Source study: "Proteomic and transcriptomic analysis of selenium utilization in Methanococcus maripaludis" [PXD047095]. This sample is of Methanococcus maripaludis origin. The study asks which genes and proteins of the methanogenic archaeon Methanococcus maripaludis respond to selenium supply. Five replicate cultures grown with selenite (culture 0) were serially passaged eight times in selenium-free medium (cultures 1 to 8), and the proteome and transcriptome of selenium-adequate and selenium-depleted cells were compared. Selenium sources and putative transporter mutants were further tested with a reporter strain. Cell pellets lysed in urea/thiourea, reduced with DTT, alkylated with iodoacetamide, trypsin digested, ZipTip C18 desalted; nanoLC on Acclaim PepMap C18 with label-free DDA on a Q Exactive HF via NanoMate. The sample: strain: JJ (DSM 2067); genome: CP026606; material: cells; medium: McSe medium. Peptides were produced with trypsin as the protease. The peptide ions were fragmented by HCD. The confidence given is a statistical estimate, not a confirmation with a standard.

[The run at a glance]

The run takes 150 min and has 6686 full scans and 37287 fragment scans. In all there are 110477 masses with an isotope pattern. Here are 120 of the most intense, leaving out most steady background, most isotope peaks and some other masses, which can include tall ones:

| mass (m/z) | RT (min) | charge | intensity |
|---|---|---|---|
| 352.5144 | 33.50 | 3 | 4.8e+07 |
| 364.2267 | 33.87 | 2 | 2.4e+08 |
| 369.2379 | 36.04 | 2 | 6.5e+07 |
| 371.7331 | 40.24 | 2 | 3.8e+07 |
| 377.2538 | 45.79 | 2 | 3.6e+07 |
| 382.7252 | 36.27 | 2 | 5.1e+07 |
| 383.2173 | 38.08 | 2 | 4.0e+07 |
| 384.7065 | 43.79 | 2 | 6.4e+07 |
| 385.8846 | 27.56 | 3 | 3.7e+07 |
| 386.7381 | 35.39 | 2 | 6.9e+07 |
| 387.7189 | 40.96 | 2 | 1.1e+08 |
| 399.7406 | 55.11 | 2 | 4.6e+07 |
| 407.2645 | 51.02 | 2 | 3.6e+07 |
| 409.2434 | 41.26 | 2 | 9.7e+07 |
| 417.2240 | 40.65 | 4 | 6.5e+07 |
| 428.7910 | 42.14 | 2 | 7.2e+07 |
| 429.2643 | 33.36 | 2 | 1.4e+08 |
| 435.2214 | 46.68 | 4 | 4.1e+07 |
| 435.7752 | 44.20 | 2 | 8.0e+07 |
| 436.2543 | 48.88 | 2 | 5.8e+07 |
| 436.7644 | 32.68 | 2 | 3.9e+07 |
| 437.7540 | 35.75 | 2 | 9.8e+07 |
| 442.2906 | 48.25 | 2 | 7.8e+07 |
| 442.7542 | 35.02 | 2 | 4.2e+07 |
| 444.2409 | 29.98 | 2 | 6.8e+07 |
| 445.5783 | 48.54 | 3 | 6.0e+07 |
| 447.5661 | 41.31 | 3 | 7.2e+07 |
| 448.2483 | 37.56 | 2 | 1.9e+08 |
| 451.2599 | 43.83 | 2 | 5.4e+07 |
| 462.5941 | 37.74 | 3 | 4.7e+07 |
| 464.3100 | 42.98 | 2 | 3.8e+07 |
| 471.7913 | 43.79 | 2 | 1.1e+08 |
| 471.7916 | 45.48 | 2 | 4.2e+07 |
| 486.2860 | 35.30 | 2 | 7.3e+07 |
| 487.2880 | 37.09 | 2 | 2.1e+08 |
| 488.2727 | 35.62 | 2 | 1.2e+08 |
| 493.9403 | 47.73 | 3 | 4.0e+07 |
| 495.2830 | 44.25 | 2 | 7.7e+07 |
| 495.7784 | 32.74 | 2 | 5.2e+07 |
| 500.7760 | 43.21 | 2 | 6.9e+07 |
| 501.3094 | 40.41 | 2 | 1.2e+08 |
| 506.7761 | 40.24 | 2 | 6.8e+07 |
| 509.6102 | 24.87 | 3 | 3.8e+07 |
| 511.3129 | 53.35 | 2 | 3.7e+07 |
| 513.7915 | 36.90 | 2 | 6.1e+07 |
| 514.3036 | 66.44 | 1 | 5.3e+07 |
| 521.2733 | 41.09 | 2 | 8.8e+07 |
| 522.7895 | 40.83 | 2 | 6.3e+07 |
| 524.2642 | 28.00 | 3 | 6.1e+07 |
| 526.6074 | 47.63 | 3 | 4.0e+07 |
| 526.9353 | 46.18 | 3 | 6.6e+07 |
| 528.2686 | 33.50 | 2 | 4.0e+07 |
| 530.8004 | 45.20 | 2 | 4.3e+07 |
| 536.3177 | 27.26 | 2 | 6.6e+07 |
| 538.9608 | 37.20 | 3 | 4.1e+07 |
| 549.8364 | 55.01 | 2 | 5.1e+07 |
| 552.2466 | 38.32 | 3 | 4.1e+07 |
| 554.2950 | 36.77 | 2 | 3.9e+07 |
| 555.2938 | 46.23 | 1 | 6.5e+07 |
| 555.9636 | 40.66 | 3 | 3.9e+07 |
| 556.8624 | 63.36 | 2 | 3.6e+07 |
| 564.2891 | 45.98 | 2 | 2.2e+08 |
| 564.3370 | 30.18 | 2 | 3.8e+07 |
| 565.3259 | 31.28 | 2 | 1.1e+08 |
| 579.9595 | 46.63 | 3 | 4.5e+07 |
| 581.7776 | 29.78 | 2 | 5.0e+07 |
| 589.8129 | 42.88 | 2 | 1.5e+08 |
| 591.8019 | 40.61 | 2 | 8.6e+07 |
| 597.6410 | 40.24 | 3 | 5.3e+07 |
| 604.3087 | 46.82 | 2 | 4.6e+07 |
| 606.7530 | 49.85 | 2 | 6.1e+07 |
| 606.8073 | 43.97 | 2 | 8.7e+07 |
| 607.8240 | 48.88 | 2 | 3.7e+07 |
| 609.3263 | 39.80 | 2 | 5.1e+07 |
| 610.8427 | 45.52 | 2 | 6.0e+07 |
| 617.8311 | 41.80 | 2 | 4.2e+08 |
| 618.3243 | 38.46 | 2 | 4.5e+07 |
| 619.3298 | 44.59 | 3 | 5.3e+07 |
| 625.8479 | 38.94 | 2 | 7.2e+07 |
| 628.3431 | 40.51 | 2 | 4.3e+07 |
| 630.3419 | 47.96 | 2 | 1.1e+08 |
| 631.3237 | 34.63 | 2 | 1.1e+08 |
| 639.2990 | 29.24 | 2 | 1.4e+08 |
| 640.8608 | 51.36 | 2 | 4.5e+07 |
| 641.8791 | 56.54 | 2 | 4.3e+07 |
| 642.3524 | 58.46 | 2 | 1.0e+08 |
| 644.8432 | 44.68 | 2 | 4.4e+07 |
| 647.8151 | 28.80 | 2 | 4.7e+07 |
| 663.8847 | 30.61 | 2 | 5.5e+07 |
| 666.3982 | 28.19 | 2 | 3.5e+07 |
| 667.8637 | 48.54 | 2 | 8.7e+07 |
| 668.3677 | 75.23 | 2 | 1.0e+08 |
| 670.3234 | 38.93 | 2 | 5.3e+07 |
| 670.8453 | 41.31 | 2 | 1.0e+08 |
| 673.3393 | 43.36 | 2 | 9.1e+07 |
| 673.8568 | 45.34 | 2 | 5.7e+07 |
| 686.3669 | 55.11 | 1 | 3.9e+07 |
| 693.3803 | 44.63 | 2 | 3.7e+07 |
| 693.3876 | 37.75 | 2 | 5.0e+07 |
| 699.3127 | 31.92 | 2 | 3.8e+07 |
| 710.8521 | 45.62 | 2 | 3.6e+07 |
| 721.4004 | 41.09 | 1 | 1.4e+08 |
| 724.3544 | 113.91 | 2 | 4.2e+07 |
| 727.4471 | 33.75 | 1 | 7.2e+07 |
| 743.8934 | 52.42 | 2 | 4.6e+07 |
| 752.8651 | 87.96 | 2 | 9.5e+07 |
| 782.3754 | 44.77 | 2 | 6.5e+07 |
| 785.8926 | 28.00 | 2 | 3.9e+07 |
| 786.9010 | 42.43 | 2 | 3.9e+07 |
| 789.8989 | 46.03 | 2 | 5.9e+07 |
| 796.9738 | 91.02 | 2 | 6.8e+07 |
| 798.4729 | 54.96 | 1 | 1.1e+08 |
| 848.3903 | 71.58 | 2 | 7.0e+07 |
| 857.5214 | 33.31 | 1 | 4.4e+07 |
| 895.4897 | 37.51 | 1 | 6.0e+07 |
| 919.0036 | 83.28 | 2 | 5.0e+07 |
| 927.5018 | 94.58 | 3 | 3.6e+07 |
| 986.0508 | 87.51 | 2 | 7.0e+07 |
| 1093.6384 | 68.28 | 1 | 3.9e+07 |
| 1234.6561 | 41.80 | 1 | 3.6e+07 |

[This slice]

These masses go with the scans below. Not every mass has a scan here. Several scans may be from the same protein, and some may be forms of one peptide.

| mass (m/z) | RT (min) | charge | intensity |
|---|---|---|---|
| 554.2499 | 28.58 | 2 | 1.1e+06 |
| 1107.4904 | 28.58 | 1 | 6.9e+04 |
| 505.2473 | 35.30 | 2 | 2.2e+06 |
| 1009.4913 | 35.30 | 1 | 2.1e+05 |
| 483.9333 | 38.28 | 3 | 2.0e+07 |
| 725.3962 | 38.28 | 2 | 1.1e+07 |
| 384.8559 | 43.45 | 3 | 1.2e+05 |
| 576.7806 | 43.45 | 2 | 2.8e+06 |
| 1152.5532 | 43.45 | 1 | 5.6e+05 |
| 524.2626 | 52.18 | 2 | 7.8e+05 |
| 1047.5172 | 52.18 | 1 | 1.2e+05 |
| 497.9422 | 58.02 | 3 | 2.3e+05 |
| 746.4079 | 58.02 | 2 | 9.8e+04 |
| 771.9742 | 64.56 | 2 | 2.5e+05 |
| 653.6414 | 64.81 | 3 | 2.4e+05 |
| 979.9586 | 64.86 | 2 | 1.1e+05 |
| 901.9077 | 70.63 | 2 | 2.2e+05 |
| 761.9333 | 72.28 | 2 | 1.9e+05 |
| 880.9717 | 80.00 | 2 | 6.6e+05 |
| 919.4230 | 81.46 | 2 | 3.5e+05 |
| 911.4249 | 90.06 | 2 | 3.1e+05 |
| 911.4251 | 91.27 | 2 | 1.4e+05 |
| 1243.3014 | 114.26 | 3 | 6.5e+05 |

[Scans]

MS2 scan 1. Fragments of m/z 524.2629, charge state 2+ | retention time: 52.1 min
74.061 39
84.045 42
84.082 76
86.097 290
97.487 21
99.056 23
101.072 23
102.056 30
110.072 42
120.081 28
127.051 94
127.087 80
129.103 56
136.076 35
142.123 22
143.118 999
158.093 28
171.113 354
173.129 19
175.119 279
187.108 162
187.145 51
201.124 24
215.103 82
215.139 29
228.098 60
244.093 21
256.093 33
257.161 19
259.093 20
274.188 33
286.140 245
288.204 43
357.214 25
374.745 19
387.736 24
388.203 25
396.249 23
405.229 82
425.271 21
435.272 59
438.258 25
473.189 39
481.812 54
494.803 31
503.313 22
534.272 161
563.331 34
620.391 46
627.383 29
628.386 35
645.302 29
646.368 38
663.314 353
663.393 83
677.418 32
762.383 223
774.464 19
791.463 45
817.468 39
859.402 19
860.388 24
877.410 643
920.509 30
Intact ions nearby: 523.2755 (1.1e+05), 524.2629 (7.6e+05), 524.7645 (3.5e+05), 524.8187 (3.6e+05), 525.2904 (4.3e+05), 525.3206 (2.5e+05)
Matched peaks: {"175.119": "y1", "274.188": "y2", "405.229": "y3", "534.272": "y4", "663.314": "y5", "762.383": "y6", "877.410": "y7", "171.113": "b2", "286.140": "b3", "158.093": "y1-17", "257.161": "y2-17", "388.203": "y3-17", "645.302": "y5-18", "859.402": "y7-18", "860.388": "y7-17", "143.118": "a2", "187.108": "internal VD-28", "215.103": "internal VD", "259.093": "internal EE", "473.189": "internal DVEE", "84.045": "imm(E-18)", "102.056": "imm(E)"}
Suggested sequence: AVDVEEMVR
Certainty: very strong, 99%
Competing matches: nothing close

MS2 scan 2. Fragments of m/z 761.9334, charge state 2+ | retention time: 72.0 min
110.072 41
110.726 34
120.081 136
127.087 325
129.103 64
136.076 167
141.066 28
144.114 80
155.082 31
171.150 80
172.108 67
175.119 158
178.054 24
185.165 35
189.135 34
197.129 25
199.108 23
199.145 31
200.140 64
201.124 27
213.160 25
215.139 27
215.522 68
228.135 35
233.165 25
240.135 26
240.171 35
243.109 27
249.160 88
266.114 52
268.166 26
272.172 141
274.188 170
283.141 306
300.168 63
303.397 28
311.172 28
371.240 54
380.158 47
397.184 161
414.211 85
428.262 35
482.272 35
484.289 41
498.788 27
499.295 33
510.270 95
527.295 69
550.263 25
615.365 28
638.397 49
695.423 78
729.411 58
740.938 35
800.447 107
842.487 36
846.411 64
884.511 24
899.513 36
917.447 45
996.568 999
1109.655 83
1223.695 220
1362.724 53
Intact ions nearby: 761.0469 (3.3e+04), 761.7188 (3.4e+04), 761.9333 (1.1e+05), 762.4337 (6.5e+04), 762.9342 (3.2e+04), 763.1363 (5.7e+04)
Matched peaks: {"175.119": "y1", "272.172": "y2", "371.240": "y3", "615.365": "y5", "729.411": "y6", "800.447": "y7", "899.513": "y8", "996.568": "y9", "498.788": "y9^2", "1109.655": "y10", "1223.695": "y11", "300.168": "b2", "414.211": "b3", "527.295": "b4", "283.141": "b2-17", "397.184": "b3-17", "510.270": "b4-17", "144.114": "a1", "185.165": "internal IV-28", "197.129": "internal PV", "200.140": "internal NL-28", "213.160": "internal IV", "228.135": "internal NL", "243.109": "internal QN", "268.166": "internal PVA"}
Suggested sequence: K[+43.0058]QNLPVANMIVPR
Certainty: strong, 85%
Competing matches: [+43.0058]-KQNLPVANMIVPR (very weak, 5%)
Same sequence; the site is what is uncertain.

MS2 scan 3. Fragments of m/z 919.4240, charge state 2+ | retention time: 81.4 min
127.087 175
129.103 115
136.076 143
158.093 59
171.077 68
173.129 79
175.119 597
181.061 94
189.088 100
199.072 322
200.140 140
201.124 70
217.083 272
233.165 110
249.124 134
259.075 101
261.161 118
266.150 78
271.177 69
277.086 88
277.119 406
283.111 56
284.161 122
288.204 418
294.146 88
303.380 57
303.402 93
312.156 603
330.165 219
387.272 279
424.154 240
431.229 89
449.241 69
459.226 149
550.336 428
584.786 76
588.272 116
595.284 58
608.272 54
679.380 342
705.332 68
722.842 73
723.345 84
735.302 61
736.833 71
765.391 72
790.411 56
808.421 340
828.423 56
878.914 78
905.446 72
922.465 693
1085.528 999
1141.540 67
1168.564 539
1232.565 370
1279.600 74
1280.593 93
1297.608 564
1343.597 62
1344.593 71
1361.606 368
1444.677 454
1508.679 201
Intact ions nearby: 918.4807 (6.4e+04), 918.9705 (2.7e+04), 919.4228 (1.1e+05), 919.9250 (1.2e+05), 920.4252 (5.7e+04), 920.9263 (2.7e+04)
Matched peaks: {"175.119": "y1", "288.204": "y2", "387.272": "y3", "550.336": "y4", "679.380": "y5", "808.421": "y6", "922.465": "y7", "1085.528": "y8", "1232.565": "y9", "1361.606": "y10", "1508.679": "y11", "217.083": "b2", "330.165": "b3", "158.093": "y1-17", "271.177": "y2-17", "790.411": "y6-18", "905.446": "y7-17", "1168.564": "y9-64", "608.272": "y9-17^2", "1297.608": "y10-64", "1343.597": "y10-18", "1444.677": "y11-64", "199.072": "b2-18", "312.156": "b3-18", "459.226": "b4-18", "588.272": "b5-18", "735.302": "b6-18", "189.088": "a2", "173.129": "internal SI-28", "201.124": "internal SI", "233.165": "internal IF-28", "249.124": "internal FE-28", "259.075": "internal EM[+15.9949]-18", "261.161": "internal IF", "277.086": "internal EM[+15.9949]", "277.119": "internal FE", "424.154": "internal FEM[+15.9949]", "136.076": "imm(Y)", "1344.593": "y10-18 M+1"}
Suggested sequence: ESIFEM[+15.9949]YNEEYVLR
Certainty: weak, 50%
Competing matches: ESIFEM[+15.9949]YNEEYVIR (weak, 50%)
Mass alone cannot separate the I and L versions.

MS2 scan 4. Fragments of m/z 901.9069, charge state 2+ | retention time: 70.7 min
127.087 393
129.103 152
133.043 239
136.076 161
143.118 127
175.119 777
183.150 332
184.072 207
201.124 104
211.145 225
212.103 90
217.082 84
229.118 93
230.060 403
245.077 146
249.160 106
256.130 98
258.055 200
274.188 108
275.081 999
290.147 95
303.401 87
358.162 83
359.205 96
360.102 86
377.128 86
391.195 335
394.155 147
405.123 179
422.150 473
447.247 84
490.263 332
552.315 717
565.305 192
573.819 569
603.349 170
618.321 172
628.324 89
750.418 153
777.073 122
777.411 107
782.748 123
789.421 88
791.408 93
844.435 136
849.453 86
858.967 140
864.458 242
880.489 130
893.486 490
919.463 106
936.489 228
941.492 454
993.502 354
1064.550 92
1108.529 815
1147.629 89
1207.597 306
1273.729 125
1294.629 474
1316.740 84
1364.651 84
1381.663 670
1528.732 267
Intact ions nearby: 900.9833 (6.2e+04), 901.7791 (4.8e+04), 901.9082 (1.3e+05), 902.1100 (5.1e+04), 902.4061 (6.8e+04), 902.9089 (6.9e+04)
Matched peaks: {"175.119": "y1", "290.147": "y2", "391.195": "y3", "490.263": "y4", "603.349": "y5", "750.418": "y6", "864.458": "y7", "993.502": "y8", "1108.529": "y9", "1207.597": "y10", "1294.629": "y11", "1381.663": "y12", "1528.732": "y13", "275.081": "b2", "422.150": "b3", "258.055": "b2-17", "405.123": "b3-17", "133.043": "a1", "394.155": "a3", "201.124": "internal VT", "217.082": "internal TD", "245.077": "internal DE"}
Suggested sequence: C[+57.0215]NFSSVDENFIVTDR
Certainty: very strong, 99%
Competing matches: nothing close

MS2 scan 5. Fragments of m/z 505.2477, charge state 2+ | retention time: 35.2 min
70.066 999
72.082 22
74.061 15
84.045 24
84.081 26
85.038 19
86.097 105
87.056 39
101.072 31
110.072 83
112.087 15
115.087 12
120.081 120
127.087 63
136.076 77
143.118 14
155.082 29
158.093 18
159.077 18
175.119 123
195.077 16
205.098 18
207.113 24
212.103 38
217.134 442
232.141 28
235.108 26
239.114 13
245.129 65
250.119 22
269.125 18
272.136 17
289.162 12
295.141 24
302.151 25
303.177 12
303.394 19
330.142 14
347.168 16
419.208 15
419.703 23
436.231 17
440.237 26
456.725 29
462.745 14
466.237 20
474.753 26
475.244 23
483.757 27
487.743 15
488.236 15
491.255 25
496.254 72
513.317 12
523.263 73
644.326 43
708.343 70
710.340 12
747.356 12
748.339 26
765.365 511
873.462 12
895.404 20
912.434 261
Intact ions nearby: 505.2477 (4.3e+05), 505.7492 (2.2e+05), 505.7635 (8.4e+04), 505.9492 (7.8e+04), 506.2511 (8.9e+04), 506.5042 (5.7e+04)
Matched peaks: {"175.119": "y1", "289.162": "y2", "436.231": "y3", "523.263": "y4", "708.343": "y6", "765.365": "y7", "912.434": "y8", "456.725": "y8^2", "245.129": "b2", "302.151": "b3", "158.093": "y1-17", "272.136": "y2-17", "419.208": "y3-17", "747.356": "y7-18", "748.339": "y7-17", "895.404": "y8-17", "217.134": "a2", "205.098": "internal FG", "207.113": "internal SF-28", "235.108": "internal SF", "330.142": "internal GGQS", "70.066": "imm(P)", "84.045": "imm(Q-17)", "87.056": "imm(N)", "101.072": "imm(Q)", "112.087": "imm(R-17)", "120.081": "imm(F)"}
Suggested sequence: PFGGQSFNR
Certainty: very strong, 99%
Competing matches: nothing close

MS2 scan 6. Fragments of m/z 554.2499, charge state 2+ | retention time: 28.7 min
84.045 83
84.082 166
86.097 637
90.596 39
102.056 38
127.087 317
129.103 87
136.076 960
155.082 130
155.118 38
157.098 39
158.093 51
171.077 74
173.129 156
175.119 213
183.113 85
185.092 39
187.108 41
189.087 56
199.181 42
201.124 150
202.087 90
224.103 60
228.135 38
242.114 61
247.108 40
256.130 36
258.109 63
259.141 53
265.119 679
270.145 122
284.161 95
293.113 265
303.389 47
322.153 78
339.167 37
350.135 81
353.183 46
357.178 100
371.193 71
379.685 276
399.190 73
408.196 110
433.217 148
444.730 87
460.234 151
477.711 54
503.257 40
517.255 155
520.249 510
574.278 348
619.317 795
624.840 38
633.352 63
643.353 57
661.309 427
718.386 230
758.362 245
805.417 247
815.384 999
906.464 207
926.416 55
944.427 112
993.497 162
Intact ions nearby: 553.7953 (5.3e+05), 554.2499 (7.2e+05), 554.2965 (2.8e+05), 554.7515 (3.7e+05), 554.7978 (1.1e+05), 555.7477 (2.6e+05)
Matched peaks: {"175.119": "y1", "460.234": "y4", "517.255": "y5", "574.278": "y6", "661.309": "y7", "758.362": "y8", "379.685": "y8^2", "815.384": "y9", "408.196": "y9^2", "944.427": "y10", "293.113": "b2", "350.135": "b3", "158.093": "y1-17", "322.153": "y7-18^2", "399.190": "y9-18^2", "926.416": "y10-18", "265.119": "a2", "127.087": "internal GP-28", "155.082": "internal GP", "157.098": "internal PS-28", "185.092": "internal PS", "224.103": "internal GPS-18", "242.114": "internal GPS", "84.045": "imm(E-18)", "102.056": "imm(E)", "136.076": "imm(Y)"}
Suggested sequence: YEGPSGGPGMR
Certainty: very strong, 99%
Competing matches: nothing close

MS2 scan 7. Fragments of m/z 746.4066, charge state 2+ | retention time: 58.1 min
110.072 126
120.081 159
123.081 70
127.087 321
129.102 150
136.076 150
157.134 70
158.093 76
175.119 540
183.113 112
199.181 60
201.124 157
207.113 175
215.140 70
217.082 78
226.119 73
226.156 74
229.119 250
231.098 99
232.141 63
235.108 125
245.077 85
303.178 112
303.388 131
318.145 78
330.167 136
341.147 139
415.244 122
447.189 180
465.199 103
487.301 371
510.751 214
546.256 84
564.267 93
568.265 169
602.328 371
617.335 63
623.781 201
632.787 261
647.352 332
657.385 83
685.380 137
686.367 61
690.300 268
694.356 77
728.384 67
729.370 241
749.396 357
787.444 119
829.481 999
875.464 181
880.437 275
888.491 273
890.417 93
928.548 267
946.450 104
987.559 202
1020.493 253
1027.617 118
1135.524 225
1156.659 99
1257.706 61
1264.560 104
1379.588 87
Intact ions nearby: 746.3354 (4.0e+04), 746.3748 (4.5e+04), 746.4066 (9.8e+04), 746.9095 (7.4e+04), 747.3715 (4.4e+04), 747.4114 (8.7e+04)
Matched peaks: {"175.119": "y1", "829.481": "y7", "415.244": "y7^2", "928.548": "y8", "1027.617": "y9", "1156.659": "y10", "1257.706": "y11", "235.108": "b2", "465.199": "b4", "564.267": "b5", "158.093": "y1-17", "318.145": "b3-18", "447.189": "b4-18", "546.256": "b5-18", "207.113": "a2", "330.167": "internal TEV", "110.072": "imm(H)", "120.081": "imm(F)"}
Suggested sequence: SFTEVVPGHIHLR
Certainty: very strong, 99%
Competing matches: nothing close

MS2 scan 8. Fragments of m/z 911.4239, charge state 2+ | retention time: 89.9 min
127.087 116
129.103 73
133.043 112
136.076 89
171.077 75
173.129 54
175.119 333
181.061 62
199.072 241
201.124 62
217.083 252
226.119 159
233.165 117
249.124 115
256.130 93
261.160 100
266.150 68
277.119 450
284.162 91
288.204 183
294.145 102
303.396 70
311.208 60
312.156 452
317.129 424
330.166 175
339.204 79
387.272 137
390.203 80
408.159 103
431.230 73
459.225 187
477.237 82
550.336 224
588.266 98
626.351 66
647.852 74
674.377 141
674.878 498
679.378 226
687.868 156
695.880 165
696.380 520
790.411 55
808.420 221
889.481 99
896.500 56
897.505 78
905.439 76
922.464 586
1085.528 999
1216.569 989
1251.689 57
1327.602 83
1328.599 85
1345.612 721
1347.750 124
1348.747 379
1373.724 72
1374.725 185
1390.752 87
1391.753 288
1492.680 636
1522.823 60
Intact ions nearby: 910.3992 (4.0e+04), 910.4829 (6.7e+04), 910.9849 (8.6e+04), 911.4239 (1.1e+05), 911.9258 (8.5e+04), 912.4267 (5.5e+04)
Matched peaks: {"175.119": "y1", "288.204": "y2", "387.272": "y3", "550.336": "y4", "679.378": "y5", "808.420": "y6", "922.464": "y7", "1085.528": "y8", "1216.569": "y9", "1345.612": "y10", "1492.680": "y11", "217.083": "b2", "330.166": "b3", "477.237": "b4", "790.411": "y6-18", "905.439": "y7-17", "1327.602": "y10-18", "199.072": "b2-18", "312.156": "b3-18", "459.225": "b4-18", "588.266": "b5-18", "173.129": "internal SI-28", "201.124": "internal SI", "233.165": "internal IF-28", "249.124": "internal FE-28", "261.160": "internal IF", "277.119": "internal FE", "390.203": "internal IFE", "408.159": "internal FEM", "136.076": "imm(Y)", "1328.599": "y10-18 M+1"}
Suggested sequence: ESIFEMYNEEYVLR
Certainty: weak, 50%
Competing matches: ESIFEMYNEEYVIR (weak, 50%)
Mass alone cannot separate the I and L versions.

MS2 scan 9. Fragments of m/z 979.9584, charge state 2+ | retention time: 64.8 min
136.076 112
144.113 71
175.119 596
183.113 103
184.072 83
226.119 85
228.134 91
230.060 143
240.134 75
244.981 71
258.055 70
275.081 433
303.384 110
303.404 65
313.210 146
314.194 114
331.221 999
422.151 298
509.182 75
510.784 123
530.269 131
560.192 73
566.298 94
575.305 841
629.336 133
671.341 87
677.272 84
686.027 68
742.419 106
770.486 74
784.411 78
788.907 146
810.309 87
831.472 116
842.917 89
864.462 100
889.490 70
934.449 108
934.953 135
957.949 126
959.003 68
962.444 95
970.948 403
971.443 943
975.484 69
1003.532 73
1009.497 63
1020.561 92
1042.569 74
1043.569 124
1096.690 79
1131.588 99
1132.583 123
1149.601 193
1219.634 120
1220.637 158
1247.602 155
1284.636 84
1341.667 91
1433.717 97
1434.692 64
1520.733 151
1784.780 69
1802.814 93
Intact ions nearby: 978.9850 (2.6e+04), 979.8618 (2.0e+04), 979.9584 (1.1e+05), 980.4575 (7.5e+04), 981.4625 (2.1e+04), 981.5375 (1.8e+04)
Compared with scan 4, this peptide measures about 156.10 Da heavier. Shared peaks include that scan's b2, b3 and y1. Shifted by that mass: that scan's y7 to 1020.561 (y8 here), y8 to 1149.601 (y9 here).
Matched peaks: {"175.119": "y1", "331.221": "y2", "1020.561": "y8", "510.784": "y8^2", "1149.601": "y9", "575.305": "y9^2", "842.917": "y14^2", "275.081": "b2", "422.151": "b3", "509.182": "b4", "810.309": "b7", "1784.780": "b15", "313.210": "y2-18", "314.194": "y2-17", "530.269": "y4-17", "629.336": "y5-17", "742.419": "y6-17", "889.490": "y7-17", "1003.532": "y8-17", "1131.588": "y9-18", "1132.583": "y9-17", "566.298": "y9-18^2", "1247.602": "y10-17", "1433.717": "y12-17", "1520.733": "y13-17", "258.055": "b2-17", "677.272": "b6-18", "970.948": "parent-18^2", "971.443": "parent-17^2"}
Suggested sequence: C[+57.0215]NFSSVDENFIVTDRR
Certainty: strong, 90%
Competing matches: nothing close

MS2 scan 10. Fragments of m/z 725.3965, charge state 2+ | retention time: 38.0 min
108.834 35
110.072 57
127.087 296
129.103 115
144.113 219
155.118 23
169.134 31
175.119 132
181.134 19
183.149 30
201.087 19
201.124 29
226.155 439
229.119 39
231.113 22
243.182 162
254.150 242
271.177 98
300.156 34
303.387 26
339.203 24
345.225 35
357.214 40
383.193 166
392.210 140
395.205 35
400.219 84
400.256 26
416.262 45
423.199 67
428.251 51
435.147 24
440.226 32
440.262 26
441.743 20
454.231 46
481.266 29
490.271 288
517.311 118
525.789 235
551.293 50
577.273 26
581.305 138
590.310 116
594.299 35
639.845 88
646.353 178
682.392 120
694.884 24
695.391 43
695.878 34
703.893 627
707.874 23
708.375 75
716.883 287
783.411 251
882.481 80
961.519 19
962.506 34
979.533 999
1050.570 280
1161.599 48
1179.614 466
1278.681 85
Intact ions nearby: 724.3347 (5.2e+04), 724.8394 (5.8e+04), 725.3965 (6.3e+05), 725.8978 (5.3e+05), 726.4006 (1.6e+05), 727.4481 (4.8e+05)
Matched peaks: {"175.119": "y1", "345.225": "y3", "416.262": "y4", "517.311": "y5", "646.353": "y6", "783.411": "y7", "392.210": "y7^2", "882.481": "y8", "441.743": "y8^2", "979.533": "y9", "490.271": "y9^2", "1050.570": "y10", "525.789": "y10^2", "1179.614": "y11", "590.310": "y11^2", "1278.681": "y12", "639.845": "y12^2", "271.177": "b2", "400.219": "b3", "961.519": "y9-18", "962.506": "y9-17", "481.266": "y9-18^2", "1161.599": "y11-18", "581.305": "y11-18^2", "254.150": "b2-17", "383.193": "b3-17", "454.231": "b4-17", "144.113": "a1", "243.182": "a2", "716.883": "parent-17^2", "201.087": "internal EA", "201.124": "internal VE-28", "229.119": "internal VE", "300.156": "internal VEA", "110.072": "imm(H)"}
Suggested sequence: K[+43.0058]VEAPVHETAGLR
Certainty: strong, 85%
Competing matches: nothing close

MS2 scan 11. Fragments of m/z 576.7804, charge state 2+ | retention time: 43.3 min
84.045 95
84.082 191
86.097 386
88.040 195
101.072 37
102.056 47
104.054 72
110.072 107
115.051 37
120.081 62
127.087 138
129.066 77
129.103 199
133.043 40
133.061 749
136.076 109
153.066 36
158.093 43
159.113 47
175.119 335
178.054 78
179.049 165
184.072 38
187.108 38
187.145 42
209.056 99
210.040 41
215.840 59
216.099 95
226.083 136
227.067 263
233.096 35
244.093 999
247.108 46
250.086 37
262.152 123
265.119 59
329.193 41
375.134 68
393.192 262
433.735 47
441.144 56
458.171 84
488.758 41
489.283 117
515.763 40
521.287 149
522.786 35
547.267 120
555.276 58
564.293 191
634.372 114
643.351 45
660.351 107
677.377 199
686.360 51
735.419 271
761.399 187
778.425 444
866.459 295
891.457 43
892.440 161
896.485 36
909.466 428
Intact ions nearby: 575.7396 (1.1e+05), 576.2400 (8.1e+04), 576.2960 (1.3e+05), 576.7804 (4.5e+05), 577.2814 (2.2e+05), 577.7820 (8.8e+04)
Matched peaks: {"175.119": "y1", "262.152": "y2", "393.192": "y3", "564.293": "y4", "677.377": "y5", "778.425": "y6", "909.466": "y7", "244.093": "b2", "375.134": "b3", "158.093": "y1-17", "547.267": "y4-17", "660.351": "y5-17", "761.399": "y6-17", "891.457": "y7-18", "892.440": "y7-17", "226.083": "b2-18", "227.067": "b2-17", "458.171": "b4-18", "88.040": "a1", "216.099": "a2", "233.096": "internal MT", "84.045": "imm(Q-17)", "86.097": "imm(L/I)", "101.072": "imm(Q)", "104.054": "imm(M)"}
Suggested sequence: DQMTLK[+43.0058]MSR
Certainty: strong, 90%
Competing matches: nothing close

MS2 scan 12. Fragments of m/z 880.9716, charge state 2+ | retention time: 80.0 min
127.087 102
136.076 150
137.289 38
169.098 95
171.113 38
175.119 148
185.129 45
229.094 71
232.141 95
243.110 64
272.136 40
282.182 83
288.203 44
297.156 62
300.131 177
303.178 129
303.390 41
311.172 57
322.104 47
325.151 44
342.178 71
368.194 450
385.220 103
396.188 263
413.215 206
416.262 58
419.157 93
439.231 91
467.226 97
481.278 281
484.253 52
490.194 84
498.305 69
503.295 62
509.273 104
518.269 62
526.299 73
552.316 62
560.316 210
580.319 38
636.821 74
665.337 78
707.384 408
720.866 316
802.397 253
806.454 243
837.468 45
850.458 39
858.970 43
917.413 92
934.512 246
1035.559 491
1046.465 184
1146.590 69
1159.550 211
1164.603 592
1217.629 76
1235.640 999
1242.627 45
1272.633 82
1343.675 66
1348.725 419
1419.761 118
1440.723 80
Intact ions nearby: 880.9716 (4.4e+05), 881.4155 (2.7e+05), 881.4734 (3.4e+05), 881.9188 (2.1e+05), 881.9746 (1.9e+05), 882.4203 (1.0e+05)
Matched peaks: {"175.119": "y1", "232.141": "y2", "303.178": "y3", "416.262": "y4", "503.295": "y5", "560.316": "y6", "707.384": "y7", "806.454": "y8", "934.512": "y9", "1035.559": "y10", "1164.603": "y11", "1235.640": "y12", "1348.725": "y13", "1419.761": "y14", "171.113": "b2", "342.178": "b4", "413.215": "b5", "526.299": "b6", "1146.590": "y11-18", "1217.629": "y12-18", "325.151": "b4-17", "396.188": "b5-17", "509.273": "b6-17", "385.220": "a5", "498.305": "a6", "185.129": "internal AL", "229.094": "internal GGN", "243.110": "internal GNA", "300.131": "internal GGNA"}
Suggested sequence: LGGNALAETQVFGSIAGR
Certainty: very strong, 99%
Competing matches: nothing close

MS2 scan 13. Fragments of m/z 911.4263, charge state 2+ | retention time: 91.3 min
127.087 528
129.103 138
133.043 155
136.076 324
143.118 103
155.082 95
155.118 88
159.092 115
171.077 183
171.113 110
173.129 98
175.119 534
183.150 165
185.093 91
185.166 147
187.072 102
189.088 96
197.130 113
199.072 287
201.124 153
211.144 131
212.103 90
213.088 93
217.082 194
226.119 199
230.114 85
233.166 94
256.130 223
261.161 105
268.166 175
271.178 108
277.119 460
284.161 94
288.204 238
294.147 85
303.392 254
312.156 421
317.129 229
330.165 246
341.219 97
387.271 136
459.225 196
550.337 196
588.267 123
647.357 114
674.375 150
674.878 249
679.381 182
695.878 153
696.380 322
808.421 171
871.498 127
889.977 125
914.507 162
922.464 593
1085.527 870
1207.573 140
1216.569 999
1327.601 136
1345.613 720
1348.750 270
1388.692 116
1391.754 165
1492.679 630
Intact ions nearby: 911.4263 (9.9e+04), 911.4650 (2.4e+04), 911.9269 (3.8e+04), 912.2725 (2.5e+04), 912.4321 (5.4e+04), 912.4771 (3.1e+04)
Matched peaks: {"175.119": "y1", "288.204": "y2", "387.271": "y3", "550.337": "y4", "679.381": "y5", "808.421": "y6", "922.464": "y7", "1085.527": "y8", "1216.569": "y9", "1345.613": "y10", "1492.679": "y11", "217.082": "b2", "330.165": "b3", "271.178": "y2-17", "1327.601": "y10-18", "199.072": "b2-18", "312.156": "b3-18", "459.225": "b4-18", "588.267": "b5-18", "189.088": "a2", "173.129": "internal SI-28", "201.124": "internal SI", "233.166": "internal IF-28", "261.161": "internal IF", "277.119": "internal FE", "136.076": "imm(Y)"}
Suggested sequence: ESIFEMYNEEYVLR
Certainty: weak, 50%
Competing matches: ESIFEMYNEEYVIR (weak, 50%)
Mass alone cannot separate the I and L versions.

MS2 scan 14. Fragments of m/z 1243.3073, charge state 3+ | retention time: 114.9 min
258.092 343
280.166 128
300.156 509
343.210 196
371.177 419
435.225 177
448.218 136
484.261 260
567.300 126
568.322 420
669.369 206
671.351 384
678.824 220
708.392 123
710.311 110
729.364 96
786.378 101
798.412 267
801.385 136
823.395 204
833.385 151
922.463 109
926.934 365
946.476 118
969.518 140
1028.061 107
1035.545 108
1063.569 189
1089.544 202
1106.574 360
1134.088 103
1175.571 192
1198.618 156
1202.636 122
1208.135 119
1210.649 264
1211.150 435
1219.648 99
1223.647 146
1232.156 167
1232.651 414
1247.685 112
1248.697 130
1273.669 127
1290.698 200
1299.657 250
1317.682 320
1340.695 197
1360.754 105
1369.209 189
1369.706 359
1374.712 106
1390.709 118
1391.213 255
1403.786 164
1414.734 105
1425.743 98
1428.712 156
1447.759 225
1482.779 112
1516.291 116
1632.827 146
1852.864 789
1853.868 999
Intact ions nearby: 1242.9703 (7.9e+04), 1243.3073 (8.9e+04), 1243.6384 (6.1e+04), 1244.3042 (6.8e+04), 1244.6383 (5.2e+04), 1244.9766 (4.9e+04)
Matched peaks: nothing assigned
Suggested sequence: no peptide assigned

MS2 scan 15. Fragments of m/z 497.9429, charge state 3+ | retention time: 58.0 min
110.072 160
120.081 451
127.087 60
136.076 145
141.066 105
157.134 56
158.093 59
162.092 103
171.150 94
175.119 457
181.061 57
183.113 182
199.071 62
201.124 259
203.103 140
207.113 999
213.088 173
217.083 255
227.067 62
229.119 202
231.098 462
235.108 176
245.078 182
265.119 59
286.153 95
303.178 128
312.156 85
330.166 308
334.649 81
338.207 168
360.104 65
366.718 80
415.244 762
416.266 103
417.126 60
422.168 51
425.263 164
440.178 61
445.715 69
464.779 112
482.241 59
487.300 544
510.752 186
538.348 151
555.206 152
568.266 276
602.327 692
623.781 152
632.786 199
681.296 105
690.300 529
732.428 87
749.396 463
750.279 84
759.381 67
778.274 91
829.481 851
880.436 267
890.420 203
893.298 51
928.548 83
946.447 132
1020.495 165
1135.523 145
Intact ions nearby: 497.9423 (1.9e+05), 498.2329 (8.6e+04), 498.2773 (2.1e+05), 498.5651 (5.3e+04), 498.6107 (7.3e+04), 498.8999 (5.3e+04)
Same neutral mass as scan 7, in a different charge state and at about the same time. Shared peaks include that scan's b2, y1, y7, y7^2 and y8.
Matched peaks: {"175.119": "y1", "425.263": "y3", "538.348": "y4", "338.207": "y5^2", "732.428": "y6", "366.718": "y6^2", "829.481": "y7", "415.244": "y7^2", "928.548": "y8", "464.779": "y8^2", "235.108": "b2", "158.093": "y1-17", "207.113": "a2", "312.156": "internal TEV-18", "330.166": "internal TEV", "110.072": "imm(H)", "120.081": "imm(F)"}
Suggested sequence: SFTEVVPGHIHLR
Certainty: very strong, 99%
Competing matches: nothing close

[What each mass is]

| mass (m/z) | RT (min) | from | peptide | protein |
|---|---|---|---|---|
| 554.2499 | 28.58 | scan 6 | YEGPSGGPGMR | ilvD |
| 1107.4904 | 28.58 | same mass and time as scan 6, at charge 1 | YEGPSGGPGMR | ilvD |
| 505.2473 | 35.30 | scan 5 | PFGGQSFNR | Fumarate reductase (CoM/CoB) subunit A (A0A7J9RXV0) |
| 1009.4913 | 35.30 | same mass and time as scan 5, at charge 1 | PFGGQSFNR | Fumarate reductase (CoM/CoB) subunit A (A0A7J9RXV0) |
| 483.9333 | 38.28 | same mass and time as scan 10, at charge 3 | K[+43.0058]VEAPVHETAGLR | ilvD |
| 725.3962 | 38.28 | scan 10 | K[+43.0058]VEAPVHETAGLR | ilvD |
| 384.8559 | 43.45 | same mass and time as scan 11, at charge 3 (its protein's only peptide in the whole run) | DQMTLK[+43.0058]MSR | rpl10 (rests on one peptide) |
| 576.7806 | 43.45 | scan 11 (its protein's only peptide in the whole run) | DQMTLK[+43.0058]MSR | rpl10 (rests on one peptide) |
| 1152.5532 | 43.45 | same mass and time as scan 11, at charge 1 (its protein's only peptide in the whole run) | DQMTLK[+43.0058]MSR | rpl10 (rests on one peptide) |
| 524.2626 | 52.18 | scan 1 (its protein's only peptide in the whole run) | AVDVEEMVR | albA (rests on one peptide) |
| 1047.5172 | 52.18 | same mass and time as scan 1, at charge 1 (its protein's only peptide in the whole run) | AVDVEEMVR | albA (rests on one peptide) |
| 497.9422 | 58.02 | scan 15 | SFTEVVPGHIHLR | ilvD |
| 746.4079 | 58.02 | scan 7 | SFTEVVPGHIHLR | ilvD |
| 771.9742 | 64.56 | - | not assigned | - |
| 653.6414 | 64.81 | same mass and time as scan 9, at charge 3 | C[+57.0215]NFSSVDENFIVTDRR | apgM |
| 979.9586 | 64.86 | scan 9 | C[+57.0215]NFSSVDENFIVTDRR | apgM |
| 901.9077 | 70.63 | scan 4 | C[+57.0215]NFSSVDENFIVTDR | apgM |
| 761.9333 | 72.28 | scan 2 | K[+43.0058]QNLPVANMIVPR (site uncertain) | apgM |
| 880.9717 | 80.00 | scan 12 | LGGNALAETQVFGSIAGR | Fumarate reductase (CoM/CoB) subunit A (A0A7J9RXV0) |
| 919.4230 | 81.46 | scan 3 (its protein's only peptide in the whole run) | ESIFEM[+15.9949]YNEEYVLR (I or L uncertain) | Putative transcriptional regulator (A0A7J9S034) (rests on one peptide) |
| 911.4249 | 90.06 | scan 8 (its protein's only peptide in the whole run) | ESIFEMYNEEYVLR (I or L uncertain) | Putative transcriptional regulator (A0A7J9S034) (rests on one peptide) |
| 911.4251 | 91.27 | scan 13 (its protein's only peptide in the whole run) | ESIFEMYNEEYVLR (I or L uncertain) | Putative transcriptional regulator (A0A7J9S034) (rests on one peptide) |
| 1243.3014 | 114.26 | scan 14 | not assigned | - |

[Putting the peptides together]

- Scans 2, 4 and 9: 3 peptides of 2,3-bisphosphoglycerate-independent phosphoglycerate mutase (apgM, Q6LXB3). These scans cover residues 94-109 and 209-221 of its 406 residues.
- Scans 5 and 12: 2 peptides of Fumarate reductase (CoM/CoB) subunit A (HNP85_000987, A0A7J9RXV0). These scans cover residues 110-118 and 377-394 of its 539 residues.
- Scans 6, 7, 10 and 15: 3 peptides of Dihydroxy-acid dehydratase (ilvD, Q6M0F3). These scans cover residues 39-51, 360-372 and 429-439 of its 550 residues.